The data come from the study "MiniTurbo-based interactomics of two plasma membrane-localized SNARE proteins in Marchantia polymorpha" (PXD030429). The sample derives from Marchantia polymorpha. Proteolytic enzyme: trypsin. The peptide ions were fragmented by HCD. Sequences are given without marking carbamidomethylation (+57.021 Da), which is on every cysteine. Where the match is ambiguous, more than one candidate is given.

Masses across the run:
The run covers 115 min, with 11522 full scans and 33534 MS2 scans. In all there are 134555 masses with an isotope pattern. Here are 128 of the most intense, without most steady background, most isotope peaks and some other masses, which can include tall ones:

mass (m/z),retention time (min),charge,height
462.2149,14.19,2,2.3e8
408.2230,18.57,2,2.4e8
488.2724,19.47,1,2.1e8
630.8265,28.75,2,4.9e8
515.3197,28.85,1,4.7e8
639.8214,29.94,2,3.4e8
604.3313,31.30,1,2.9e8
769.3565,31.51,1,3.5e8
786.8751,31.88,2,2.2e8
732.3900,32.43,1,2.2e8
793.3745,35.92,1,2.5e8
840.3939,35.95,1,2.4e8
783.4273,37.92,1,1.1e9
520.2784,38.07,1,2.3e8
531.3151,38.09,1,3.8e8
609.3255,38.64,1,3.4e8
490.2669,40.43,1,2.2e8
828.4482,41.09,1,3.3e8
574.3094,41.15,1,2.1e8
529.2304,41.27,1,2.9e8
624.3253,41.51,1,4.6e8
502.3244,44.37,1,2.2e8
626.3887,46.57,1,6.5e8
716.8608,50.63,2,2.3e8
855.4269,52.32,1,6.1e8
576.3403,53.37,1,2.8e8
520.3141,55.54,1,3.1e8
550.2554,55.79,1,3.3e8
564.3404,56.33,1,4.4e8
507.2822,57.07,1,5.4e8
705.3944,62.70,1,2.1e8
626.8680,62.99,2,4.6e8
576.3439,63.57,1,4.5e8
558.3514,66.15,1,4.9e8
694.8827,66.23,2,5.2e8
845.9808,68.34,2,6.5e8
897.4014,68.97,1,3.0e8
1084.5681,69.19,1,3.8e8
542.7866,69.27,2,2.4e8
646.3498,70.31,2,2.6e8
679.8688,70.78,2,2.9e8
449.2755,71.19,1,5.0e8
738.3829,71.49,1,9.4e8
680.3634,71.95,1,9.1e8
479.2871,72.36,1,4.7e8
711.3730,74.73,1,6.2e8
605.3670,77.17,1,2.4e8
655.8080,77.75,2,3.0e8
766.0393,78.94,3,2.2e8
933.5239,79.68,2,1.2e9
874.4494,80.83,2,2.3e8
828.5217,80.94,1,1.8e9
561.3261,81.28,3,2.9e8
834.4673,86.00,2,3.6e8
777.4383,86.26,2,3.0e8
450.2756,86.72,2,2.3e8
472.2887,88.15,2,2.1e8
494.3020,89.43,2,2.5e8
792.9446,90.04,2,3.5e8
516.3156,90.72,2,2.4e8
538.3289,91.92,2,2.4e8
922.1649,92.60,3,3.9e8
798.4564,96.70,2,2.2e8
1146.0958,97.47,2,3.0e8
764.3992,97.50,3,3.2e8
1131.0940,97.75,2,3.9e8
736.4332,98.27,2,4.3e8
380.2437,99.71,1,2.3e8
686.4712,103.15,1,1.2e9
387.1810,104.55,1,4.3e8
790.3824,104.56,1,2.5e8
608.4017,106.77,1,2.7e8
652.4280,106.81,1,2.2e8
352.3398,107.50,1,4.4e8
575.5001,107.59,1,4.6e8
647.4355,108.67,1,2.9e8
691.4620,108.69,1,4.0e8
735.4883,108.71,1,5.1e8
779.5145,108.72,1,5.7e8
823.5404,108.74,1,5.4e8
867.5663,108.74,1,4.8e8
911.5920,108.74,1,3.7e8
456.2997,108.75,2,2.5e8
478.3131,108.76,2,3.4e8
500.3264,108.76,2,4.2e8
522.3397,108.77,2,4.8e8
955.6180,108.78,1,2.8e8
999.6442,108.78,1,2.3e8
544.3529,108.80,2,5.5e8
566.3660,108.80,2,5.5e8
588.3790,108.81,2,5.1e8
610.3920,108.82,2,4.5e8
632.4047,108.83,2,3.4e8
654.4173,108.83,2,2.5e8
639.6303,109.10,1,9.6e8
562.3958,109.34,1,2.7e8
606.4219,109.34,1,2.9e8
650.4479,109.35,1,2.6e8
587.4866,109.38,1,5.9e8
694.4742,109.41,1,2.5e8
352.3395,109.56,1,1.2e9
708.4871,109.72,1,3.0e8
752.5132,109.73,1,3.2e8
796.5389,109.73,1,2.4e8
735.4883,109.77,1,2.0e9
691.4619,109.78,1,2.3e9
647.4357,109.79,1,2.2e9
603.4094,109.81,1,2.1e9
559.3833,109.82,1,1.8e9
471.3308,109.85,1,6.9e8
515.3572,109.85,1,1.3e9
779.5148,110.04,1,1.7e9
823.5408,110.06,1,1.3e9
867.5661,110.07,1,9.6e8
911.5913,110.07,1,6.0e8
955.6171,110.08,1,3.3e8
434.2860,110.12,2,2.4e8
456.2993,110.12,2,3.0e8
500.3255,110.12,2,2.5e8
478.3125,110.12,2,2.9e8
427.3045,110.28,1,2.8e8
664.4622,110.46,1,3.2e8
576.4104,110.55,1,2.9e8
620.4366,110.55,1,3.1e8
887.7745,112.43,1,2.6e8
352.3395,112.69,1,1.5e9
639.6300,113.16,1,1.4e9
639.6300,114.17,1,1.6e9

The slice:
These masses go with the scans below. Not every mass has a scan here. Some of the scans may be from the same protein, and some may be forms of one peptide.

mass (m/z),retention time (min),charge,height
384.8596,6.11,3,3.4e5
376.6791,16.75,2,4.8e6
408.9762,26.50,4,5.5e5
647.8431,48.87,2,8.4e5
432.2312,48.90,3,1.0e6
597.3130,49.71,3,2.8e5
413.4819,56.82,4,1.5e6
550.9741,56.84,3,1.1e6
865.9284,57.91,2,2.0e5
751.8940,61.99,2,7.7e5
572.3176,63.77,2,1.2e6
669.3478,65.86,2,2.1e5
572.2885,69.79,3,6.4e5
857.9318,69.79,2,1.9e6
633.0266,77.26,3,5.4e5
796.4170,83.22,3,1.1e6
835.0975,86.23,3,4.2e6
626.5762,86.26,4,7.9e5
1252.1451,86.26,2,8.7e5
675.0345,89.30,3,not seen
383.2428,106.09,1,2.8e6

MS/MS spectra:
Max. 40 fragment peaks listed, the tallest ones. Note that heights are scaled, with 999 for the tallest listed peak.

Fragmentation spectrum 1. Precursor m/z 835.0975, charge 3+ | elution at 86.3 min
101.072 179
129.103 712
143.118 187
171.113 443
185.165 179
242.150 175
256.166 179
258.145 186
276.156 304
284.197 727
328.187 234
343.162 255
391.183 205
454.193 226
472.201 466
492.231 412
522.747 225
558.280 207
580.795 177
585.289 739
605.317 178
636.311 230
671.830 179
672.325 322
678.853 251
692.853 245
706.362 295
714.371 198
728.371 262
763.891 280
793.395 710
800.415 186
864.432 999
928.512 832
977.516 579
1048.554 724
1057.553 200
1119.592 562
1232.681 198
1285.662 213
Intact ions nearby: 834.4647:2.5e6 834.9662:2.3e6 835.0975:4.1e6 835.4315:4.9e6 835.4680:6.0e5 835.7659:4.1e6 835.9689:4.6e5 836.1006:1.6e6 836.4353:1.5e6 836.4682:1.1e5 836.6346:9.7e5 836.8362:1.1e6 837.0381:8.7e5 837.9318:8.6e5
Interpreted peaks: {"imm Q": 101.07, "y1-H2O": 129.10, "internal QL": 242.15, "internal LAA": 256.17, "y2-H2O": 258.15, "y2": 276.16, "b3": 343.16, "y3": 391.18, "b4-H2O": 454.19, "b4": 472.20, "y4": 492.23, "b9++": 522.75, "b5": 585.29, "y5": 605.32, "b11++": 636.31, "b6": 672.33, "b12++": 692.85, "y6": 706.36, "b13++": 728.37, "b14++": 763.89, "y7": 793.40, "b7": 800.42, "y8": 864.43, "y9": 977.52, "y10": 1048.55, "y11": 1119.59, "y12": 1232.68}
Peptide call: [Acetyl]-GDKEISKEDVQLAALASTITDEK
Estimated confidence: secure
Likely interfering peptide: AVLVDLEPTVIDEVR (2+, m/z 834.46): b2 171.11, b3 284.20, y8 928.51, y9 1057.55, y11 1285.66

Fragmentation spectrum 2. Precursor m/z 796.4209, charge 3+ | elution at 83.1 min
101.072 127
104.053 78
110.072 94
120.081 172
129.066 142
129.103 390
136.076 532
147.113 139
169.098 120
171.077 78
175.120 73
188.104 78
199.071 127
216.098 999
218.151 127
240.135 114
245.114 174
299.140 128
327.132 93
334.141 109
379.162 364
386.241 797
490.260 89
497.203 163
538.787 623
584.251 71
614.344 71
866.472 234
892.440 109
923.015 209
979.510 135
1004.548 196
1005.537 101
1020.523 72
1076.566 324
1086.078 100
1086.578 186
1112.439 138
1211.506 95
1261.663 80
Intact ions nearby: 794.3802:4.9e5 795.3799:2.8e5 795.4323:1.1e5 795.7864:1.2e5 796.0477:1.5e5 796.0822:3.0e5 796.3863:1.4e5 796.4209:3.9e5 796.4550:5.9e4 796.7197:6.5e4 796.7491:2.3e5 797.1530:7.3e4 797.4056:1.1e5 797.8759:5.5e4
Interpreted peaks: {"imm Q": 101.07, "y1-H2O": 129.10, "imm Y": 136.08, "y1": 147.11, "internal PA": 169.10, "a2": 188.10, "b2-NH3": 199.07, "b2": 216.10, "y2": 218.15, "internal PAA": 240.14, "internal YY-CO": 299.14, "internal YY": 327.13, "b3": 379.16, "y4": 386.24, "y6": 614.34, "y15++": 866.47, "y8": 892.44, "y16++": 923.02, "y17++": 1004.55, "y9": 1020.52, "y18++": 1086.08, "y18++ isotope": 1086.58, "y11": 1261.66}
Peptide call: TNYYLTQQLIQKYDLDPAAK selected as M+1
Estimated confidence: probable

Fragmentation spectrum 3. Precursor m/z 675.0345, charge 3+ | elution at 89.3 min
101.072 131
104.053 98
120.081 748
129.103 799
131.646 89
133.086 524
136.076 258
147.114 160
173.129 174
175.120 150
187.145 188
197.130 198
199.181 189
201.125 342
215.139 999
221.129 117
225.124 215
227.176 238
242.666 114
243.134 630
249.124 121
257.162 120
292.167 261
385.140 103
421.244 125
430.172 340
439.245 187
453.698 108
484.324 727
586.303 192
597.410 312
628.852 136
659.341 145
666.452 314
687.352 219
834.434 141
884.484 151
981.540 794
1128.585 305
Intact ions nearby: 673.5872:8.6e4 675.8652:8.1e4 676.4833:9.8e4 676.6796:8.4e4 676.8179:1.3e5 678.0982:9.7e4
Interpreted peaks: {"imm F": 120.08, "imm Y": 136.08, "y1": 175.12, "internal LL-CO": 199.18, "a2": 215.14, "internal TF-CO": 221.13, "b2-H2O": 225.12, "internal LL": 227.18, "y4++": 242.67, "b2": 243.13, "internal TF": 249.12, "y2-NH3": 257.16, "internal YK": 292.17, "b7-H2O++": 439.25, "y4": 484.32, "internal FYKF": 586.30, "y5": 597.41, "y11++": 628.85, "y14++": 834.43, "y8": 884.48, "y9": 981.54, "y10": 1128.59}
Peptide call: ELLTFYKFPGDDIPIVR
Estimated confidence: secure

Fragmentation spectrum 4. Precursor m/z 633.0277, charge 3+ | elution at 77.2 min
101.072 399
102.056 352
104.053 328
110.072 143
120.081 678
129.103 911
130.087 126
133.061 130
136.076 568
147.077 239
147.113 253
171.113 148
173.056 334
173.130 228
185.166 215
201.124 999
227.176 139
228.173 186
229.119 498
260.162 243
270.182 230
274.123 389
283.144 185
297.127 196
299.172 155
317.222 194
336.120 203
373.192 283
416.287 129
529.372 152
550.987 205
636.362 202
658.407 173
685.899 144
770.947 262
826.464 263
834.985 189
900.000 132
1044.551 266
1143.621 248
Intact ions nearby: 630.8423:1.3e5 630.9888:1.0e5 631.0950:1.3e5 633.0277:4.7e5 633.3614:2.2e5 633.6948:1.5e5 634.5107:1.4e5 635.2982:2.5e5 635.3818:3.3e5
Interpreted peaks: {"imm Q": 101.07, "imm E": 102.06, "y1-H2O": 129.10, "y1-NH3": 130.09, "y1": 147.11, "a2": 201.12, "b2": 229.12, "internal GIV": 270.18, "internal QGI": 299.17, "y3": 317.22, "y4": 416.29, "y5": 529.37, "y12++": 636.36, "y6": 658.41, "y13++": 685.90, "y15++": 770.95, "y16-NH3++": 826.46, "y16++": 834.99, "y10": 1044.55, "y11": 1143.62}
Peptide call: VEQGIVKVGDDVEIVGLK
Estimated confidence: secure

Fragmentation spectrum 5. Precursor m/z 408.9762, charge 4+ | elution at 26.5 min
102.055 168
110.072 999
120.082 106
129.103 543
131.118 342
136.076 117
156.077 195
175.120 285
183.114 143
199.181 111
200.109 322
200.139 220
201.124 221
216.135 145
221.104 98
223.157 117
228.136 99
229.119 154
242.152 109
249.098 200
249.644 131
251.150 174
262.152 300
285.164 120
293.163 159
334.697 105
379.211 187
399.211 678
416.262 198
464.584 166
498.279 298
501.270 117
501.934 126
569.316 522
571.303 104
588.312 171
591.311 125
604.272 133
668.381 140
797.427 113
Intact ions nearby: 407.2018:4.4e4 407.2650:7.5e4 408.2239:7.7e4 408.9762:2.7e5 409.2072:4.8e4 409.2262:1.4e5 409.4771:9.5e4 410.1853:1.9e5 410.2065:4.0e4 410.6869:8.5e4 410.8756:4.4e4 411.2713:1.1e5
Interpreted peaks: {"imm E": 102.06, "imm H": 110.07, "y1": 175.12, "internal LS-H2O": 183.11, "y3++": 200.11, "internal LS": 201.12, "internal SK": 216.14, "internal HL-CO": 223.16, "internal EV": 229.12, "b2": 242.15, "y4++": 249.64, "internal HL": 251.15, "y2": 262.15, "y5++": 285.16, "y6++": 334.70, "b3": 379.21, "y3": 399.21, "y12+++": 464.58, "y4": 498.28, "y5": 569.32, "y10++": 571.30, "y6": 668.38, "y7": 797.43}
Peptide call: LQHLSKEEVAVHSR
Estimated confidence: secure

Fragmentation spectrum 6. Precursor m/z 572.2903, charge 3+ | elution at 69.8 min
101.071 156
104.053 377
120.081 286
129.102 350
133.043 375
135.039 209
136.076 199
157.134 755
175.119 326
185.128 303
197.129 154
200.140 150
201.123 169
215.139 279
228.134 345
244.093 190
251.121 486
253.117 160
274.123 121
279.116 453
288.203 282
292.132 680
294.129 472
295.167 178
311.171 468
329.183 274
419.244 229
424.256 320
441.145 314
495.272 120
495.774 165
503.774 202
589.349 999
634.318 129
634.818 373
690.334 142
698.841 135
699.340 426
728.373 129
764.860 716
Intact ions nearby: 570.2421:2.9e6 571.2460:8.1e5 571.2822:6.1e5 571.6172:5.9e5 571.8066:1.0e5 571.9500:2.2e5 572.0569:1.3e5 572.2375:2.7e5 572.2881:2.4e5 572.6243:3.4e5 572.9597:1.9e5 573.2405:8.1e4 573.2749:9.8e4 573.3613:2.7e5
Interpreted peaks: {"a1": 101.07, "imm M": 104.05, "y1": 175.12, "a3": 329.18, "y3": 419.24, "y5": 589.35}
Peptide call: QLDQGQAGDNVGLLMR
Estimated confidence: uncertain

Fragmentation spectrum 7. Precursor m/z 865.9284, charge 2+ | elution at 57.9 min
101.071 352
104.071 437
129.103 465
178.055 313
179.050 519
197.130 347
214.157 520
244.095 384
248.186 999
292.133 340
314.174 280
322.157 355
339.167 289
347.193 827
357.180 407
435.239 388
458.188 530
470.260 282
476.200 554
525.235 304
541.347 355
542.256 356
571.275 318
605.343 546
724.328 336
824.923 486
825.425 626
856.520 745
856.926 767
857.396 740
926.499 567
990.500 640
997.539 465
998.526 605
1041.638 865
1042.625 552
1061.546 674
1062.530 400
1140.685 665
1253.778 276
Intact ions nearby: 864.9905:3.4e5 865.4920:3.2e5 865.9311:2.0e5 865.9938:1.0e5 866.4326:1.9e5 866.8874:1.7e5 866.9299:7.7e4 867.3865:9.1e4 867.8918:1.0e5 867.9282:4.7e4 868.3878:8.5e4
Interpreted peaks: {"a1": 101.07, "a2": 214.16, "internal AGD": 244.10, "y2": 322.16, "b3-H2O": 339.17, "b3": 357.18, "y3": 435.24, "b5-NH3": 525.24, "y5-CH4SO": 541.35, "b5": 542.26, "y5": 605.34, "b7-NH3": 724.33, "prec-H2O++": 856.93, "y9": 990.50, "y10-CH4SO": 997.54, "y10": 1061.55}
Peptide call: QLDQGQAGDNVGLLM[Oxidation]R
Estimated confidence: probable
Likely interfering peptide: SASTEIVGKPTVLVAEK (2+, m/z 864.99): y3 347.19, b5 476.20, y8 856.52, y10 1041.64, y12 1253.78

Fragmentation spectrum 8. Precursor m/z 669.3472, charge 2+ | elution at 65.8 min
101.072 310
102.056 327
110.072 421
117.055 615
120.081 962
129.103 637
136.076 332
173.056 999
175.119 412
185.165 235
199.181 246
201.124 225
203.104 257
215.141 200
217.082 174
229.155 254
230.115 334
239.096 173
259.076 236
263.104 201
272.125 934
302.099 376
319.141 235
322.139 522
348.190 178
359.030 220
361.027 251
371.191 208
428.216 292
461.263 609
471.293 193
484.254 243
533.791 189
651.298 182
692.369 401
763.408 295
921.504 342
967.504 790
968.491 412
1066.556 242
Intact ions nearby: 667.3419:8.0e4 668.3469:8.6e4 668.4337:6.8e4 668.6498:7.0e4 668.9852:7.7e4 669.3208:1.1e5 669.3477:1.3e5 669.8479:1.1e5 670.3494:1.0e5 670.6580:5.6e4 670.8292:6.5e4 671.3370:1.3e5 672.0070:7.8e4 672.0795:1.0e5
Interpreted peaks: {"imm E": 102.06, "imm F": 120.08, "imm Y": 136.08, "b1": 173.06, "y1": 175.12, "b2": 272.13, "b3": 371.19, "b4": 428.22, "y8++": 484.25, "y9++": 533.79, "y5": 692.37, "y6": 763.41, "y8": 967.50, "y9": 1066.56}
Peptide call: [Carbamyl]-EVVGFAPYEKR
Estimated confidence: probable

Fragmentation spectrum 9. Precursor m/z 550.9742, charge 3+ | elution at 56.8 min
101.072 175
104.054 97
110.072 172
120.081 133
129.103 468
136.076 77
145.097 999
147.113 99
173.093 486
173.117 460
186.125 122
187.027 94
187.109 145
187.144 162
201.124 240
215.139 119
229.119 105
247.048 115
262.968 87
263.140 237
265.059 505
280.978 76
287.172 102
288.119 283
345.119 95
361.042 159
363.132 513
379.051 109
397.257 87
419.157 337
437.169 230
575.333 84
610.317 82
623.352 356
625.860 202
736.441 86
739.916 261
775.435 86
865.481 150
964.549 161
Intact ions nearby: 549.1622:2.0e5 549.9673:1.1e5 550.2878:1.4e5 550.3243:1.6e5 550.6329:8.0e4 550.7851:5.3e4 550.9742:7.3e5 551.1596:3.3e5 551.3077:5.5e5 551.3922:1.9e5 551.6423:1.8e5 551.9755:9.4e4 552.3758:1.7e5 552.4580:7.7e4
Interpreted peaks: {"imm H": 110.07, "y1-H2O": 129.10, "a2": 145.10, "y1": 147.11, "b2": 173.09, "internal GK": 186.13, "internal IT-CO": 187.14, "internal DI-CO": 201.12, "internal IT": 215.14, "internal DI": 229.12, "internal TGK": 287.17, "b3": 288.12, "y3": 397.26, "y10++": 575.33, "y5": 623.35, "y11++": 625.86, "y6": 736.44, "y13++": 739.92, "y14++": 775.44, "y7": 865.48, "y8": 964.55}
Peptide call: TADITGKVELPEHIK
Estimated confidence: secure

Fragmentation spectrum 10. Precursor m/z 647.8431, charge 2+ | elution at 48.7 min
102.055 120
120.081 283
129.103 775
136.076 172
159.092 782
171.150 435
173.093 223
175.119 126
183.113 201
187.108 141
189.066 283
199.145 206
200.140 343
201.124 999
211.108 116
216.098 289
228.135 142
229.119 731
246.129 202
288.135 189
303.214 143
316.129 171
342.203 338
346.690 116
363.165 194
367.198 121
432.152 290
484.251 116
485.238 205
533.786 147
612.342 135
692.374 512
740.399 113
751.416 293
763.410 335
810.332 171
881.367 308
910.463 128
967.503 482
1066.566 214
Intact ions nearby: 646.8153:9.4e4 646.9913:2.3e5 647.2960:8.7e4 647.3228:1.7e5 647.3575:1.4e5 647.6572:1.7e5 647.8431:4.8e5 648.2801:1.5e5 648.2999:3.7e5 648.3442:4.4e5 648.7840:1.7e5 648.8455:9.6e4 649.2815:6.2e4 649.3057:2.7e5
Compared with scan 8, this peptide measures about 43.01 Da lighter. Recurring here: that scan's y1, y5, y6, y8, y8++, y9 and y9++. Shifted by that mass: scan 8's b2 to 229.12.
Interpreted peaks: {"a1": 102.06, "imm F": 120.08, "imm Y": 136.08, "internal VV-CO": 171.15, "y1": 175.12, "internal VV": 199.15, "a2": 201.12, "b2-H2O": 211.11, "b2": 229.12, "y2": 303.21, "y5++": 346.69, "b4-H2O": 367.20, "y8++": 484.25, "y9++": 533.79, "y5": 692.37, "y6": 763.41, "y8": 967.50, "y9": 1066.57}
Peptide call: EVVGFAPYEKR
Estimated confidence: secure

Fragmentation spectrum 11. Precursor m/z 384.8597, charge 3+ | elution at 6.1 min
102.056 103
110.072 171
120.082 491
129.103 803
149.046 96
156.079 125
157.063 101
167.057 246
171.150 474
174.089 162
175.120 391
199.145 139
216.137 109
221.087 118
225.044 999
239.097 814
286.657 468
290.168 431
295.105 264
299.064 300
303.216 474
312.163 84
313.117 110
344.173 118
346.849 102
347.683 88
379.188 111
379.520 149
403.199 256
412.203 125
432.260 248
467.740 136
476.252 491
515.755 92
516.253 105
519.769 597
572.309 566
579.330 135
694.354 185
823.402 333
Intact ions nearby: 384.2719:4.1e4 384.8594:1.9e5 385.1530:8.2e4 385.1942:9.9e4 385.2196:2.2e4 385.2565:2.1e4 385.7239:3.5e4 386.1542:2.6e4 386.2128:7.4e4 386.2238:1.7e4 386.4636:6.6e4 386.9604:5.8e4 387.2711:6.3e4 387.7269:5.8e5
Interpreted peaks: {"imm E": 102.06, "imm F": 120.08, "a2": 174.09, "y1": 175.12, "internal SK": 216.14, "y4++": 290.17, "y2": 303.22, "y8+++": 346.85, "y5++": 347.68, "prec-NH3+++": 379.19, "prec-NH3+++ isotope": 379.52, "y6-H2O++": 403.20, "y6++": 412.20, "y3": 432.26, "y7-NH3++": 467.74, "y7++": 476.25, "y8++": 519.77, "y4": 579.33, "y5": 694.35, "y6": 823.40}
Peptide call: NSKEDFEKR
Estimated confidence: secure

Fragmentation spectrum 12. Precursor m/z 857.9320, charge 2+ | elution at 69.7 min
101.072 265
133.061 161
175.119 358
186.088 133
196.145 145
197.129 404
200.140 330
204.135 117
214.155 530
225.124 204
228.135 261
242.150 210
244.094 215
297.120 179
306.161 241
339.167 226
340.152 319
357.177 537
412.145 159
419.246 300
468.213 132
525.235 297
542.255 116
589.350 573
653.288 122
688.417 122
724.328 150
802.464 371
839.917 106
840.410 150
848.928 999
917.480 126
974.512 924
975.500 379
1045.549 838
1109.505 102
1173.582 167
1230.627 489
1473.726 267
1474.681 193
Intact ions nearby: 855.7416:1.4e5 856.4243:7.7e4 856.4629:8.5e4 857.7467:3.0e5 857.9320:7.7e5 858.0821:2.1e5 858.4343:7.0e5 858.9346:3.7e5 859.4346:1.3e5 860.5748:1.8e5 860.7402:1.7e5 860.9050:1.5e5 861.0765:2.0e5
Compared with scan 7, this peptide measures about 15.99 Da lighter. Shared peaks include that scan's b3 and b5. Moved by the same mass: scan 7's y2 to 306.16, y3 to 419.25, y5 to 589.35, y9 to 974.51, y10 to 1045.55.
Interpreted peaks: {"a1": 101.07, "y1": 175.12, "internal QG": 186.09, "a2": 214.16, "b2-NH3": 225.12, "b2": 242.15, "internal DQ": 244.09, "y2": 306.16, "b3-H2O": 339.17, "b3-NH3": 340.15, "b3": 357.18, "y3": 419.25, "b4-NH3": 468.21, "b5-NH3": 525.24, "b5": 542.26, "y5": 589.35, "b6-NH3": 653.29, "y6": 688.42, "b7-NH3": 724.33, "y7": 802.46, "prec-H2O++": 848.93, "y8": 917.48, "y9": 974.51, "y10": 1045.55, "b11-NH3": 1109.51, "y12": 1230.63, "y14": 1473.73}
Peptide call: QLDQGQAGDNVGLLMR
Estimated confidence: secure

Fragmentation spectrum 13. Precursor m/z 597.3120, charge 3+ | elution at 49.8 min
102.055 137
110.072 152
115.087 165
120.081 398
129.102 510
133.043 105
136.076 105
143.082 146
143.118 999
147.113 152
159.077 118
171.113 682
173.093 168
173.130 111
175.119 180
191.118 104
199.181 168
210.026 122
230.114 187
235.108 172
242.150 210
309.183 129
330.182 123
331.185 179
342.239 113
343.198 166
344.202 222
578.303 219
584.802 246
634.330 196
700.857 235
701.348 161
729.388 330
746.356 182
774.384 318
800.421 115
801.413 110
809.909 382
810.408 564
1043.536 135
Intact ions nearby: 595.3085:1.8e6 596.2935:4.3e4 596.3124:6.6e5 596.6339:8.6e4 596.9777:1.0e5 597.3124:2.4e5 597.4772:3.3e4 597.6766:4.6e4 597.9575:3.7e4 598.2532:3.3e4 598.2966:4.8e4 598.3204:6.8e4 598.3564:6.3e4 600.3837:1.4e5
Interpreted peaks: {"imm E": 102.06, "imm F": 120.08, "a2": 143.12, "b2": 171.11, "y1": 175.12, "b3": 242.15, "y11-H2O++": 634.33, "y12++": 700.86, "y6": 729.39, "y13++": 774.38, "y7": 800.42, "y14++": 809.91, "y14++ isotope": 810.41, "y9": 1043.54}
Peptide call: AVAFDEIDKAPEEKAR selected as M+1
Estimated confidence: probable

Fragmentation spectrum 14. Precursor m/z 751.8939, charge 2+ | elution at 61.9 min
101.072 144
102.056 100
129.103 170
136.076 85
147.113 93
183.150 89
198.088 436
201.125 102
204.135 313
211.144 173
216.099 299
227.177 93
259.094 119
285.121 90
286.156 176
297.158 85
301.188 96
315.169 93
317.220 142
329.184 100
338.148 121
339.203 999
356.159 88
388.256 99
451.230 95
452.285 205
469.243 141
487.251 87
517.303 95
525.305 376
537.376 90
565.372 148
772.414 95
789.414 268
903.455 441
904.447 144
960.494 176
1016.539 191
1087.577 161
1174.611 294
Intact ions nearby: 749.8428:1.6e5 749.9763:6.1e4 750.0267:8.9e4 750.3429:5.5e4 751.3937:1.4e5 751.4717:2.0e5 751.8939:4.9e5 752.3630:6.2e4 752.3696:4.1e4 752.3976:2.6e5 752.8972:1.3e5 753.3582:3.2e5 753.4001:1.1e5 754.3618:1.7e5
Interpreted peaks: {"imm E": 102.06, "y1-H2O": 129.10, "y1": 147.11, "b3-H2O": 198.09, "internal LS": 201.13, "y2": 204.14, "b3": 216.10, "a4": 301.19, "y3": 317.22, "b4": 329.18, "y4": 388.26, "b6-H2O": 469.24, "b6": 487.25, "y5": 517.30, "y8": 789.41, "y9": 903.46, "y10": 1016.54, "y11": 1087.58, "y12": 1174.61}
Peptide call: GSALSALNGTNEALGK
Estimated confidence: secure

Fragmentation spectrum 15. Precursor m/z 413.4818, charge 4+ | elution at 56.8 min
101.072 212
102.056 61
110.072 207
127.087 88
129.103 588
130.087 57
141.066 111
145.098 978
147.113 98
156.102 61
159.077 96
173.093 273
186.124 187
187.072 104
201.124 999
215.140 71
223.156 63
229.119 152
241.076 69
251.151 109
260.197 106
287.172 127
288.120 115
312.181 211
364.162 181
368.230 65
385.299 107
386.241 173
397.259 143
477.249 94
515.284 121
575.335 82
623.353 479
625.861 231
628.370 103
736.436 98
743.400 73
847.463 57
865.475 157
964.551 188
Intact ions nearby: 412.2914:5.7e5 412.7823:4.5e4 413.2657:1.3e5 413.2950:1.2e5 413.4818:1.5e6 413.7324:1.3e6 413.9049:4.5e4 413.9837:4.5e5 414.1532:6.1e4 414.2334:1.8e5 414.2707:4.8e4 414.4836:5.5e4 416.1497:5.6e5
Same neutral mass as scan 9, at another charge and at about the same time. The peaks in common include that scan's y1, y3, y5, y6, y7, y8, y10++ and y11++.
Interpreted peaks: {"imm E": 102.06, "imm H": 110.07, "y1-H2O": 129.10, "y1-NH3": 130.09, "internal TG-H2O": 141.07, "a2": 145.10, "y1": 147.11, "internal TG": 159.08, "b2": 173.09, "internal GK": 186.12, "internal AD": 187.07, "internal DI-CO": 201.12, "internal IT": 215.14, "internal HI-CO": 223.16, "internal DI": 229.12, "internal HI": 251.15, "y2": 260.20, "internal TGK": 287.17, "b3": 288.12, "y5++": 312.18, "internal PEH": 364.16, "internal TGKV": 386.24, "y3": 397.26, "internal LPEH": 477.25, "y10++": 575.34, "y5": 623.35, "y11++": 625.86, "y6": 736.44, "y7-H2O": 847.46, "y7": 865.48, "y8": 964.55}
Peptide call: TADITGKVELPEHIK
Estimated confidence: secure

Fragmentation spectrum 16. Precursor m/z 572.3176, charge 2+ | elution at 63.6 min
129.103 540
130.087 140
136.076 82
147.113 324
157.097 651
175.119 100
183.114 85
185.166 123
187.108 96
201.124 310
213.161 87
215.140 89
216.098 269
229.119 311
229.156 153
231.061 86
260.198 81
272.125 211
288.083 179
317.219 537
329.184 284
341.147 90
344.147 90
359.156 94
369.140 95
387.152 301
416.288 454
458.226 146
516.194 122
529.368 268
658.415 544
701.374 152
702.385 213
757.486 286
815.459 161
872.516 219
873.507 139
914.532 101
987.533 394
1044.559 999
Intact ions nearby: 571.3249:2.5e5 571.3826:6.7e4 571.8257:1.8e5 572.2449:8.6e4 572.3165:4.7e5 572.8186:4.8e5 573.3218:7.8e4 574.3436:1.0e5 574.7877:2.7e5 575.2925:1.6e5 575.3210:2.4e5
Compared with scan 4, this peptide measures about 753.44 Da lighter. The peaks in common include that scan's y1, y3, y4, y5, y6 and y10.
Interpreted peaks: {"a2": 129.10, "y1-NH3": 130.09, "y1": 147.11, "b2": 157.10, "internal IV-CO": 185.17, "internal VE-CO": 201.12, "internal IV": 213.16, "internal VE": 229.12, "internal DD": 231.06, "y2": 260.20, "b3": 272.13, "internal GDD": 288.08, "y3": 317.22, "internal DVE": 344.15, "a4": 359.16, "b4-H2O": 369.14, "b4": 387.15, "y4": 416.29, "y5": 529.37, "y6": 658.42, "y7": 757.49, "y8": 872.52, "y9": 987.53, "y10": 1044.56}
Peptide call: VGDDVEIVGLK
Estimated confidence: secure

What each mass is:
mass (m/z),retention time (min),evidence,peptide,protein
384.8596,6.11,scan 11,NSKEDFEKR,Lunapark zinc ribbon domain-containing protein (A0A176VWK3)
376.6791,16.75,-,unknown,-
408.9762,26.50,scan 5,LQHLSKEEVAVHSR,Lunapark zinc ribbon domain-containing protein (A0A176VWK3)
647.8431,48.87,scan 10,EVVGFAPYEKR,60S ribosomal protein L36 (A0A176VE10)
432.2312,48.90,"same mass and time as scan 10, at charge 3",EVVGFAPYEKR,60S ribosomal protein L36 (A0A176VE10)
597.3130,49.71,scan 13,AVAFDEIDKAPEEKAR selected as M+1,Elongation factor Tu (A0AAF6AQ83)
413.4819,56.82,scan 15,TADITGKVELPEHIK,Elongation factor Tu (A0AAF6AQ83)
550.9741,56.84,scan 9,TADITGKVELPEHIK,Elongation factor Tu (A0AAF6AQ83)
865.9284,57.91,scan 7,QLDQGQAGDNVGLLM[Oxidation]R,Elongation factor Tu (A0AAF6AQ83)
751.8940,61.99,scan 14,GSALSALNGTNEALGK,Elongation factor Tu (A0AAF6AQ83)
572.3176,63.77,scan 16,VGDDVEIVGLK,Elongation factor Tu (A0AAF6AQ83)
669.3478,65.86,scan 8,[Carbamyl]-EVVGFAPYEKR,60S ribosomal protein L36 (A0A176VE10)
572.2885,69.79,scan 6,QLDQGQAGDNVGLLMR (uncertain),"Elongation factor Tu (A0AAF6AQ83), if the peptide is right"
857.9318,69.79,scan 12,QLDQGQAGDNVGLLMR,Elongation factor Tu (A0AAF6AQ83)
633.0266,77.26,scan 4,VEQGIVKVGDDVEIVGLK,Elongation factor Tu (A0AAF6AQ83)
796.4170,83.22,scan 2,TNYYLTQQLIQKYDLDPAAK selected as M+1,Lunapark zinc ribbon domain-containing protein (A0A176VWK3)
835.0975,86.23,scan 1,[Acetyl]-GDKEISKEDVQLAALASTITDEK,Lunapark zinc ribbon domain-containing protein (A0A176VWK3)
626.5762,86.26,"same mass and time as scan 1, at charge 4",[Acetyl]-GDKEISKEDVQLAALASTITDEK,Lunapark zinc ribbon domain-containing protein (A0A176VWK3)
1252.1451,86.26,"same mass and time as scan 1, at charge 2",[Acetyl]-GDKEISKEDVQLAALASTITDEK,Lunapark zinc ribbon domain-containing protein (A0A176VWK3)
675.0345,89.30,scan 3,ELLTFYKFPGDDIPIVR,Elongation factor Tu (A0AAF6AQ83)
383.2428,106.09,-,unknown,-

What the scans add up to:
- Scans 1, 2, 5 and 11: 4 peptides of Lunapark zinc ribbon domain-containing protein (AXG93_3217s1540, A0A176VWK3). These scans cover residues 2-24, 49-71 and 169-188 of its 425 residues.
- Scans 3, 4, 7, 9, 12, 13, 14, 15 and 16: 7 peptides of Elongation factor Tu (Mp_1g14750, A0AAF6AQ83). These scans cover residues 101-116, 213-245, 291-308, 326-341 and 396-410 of its 455 residues. Scan 6 may belong here too.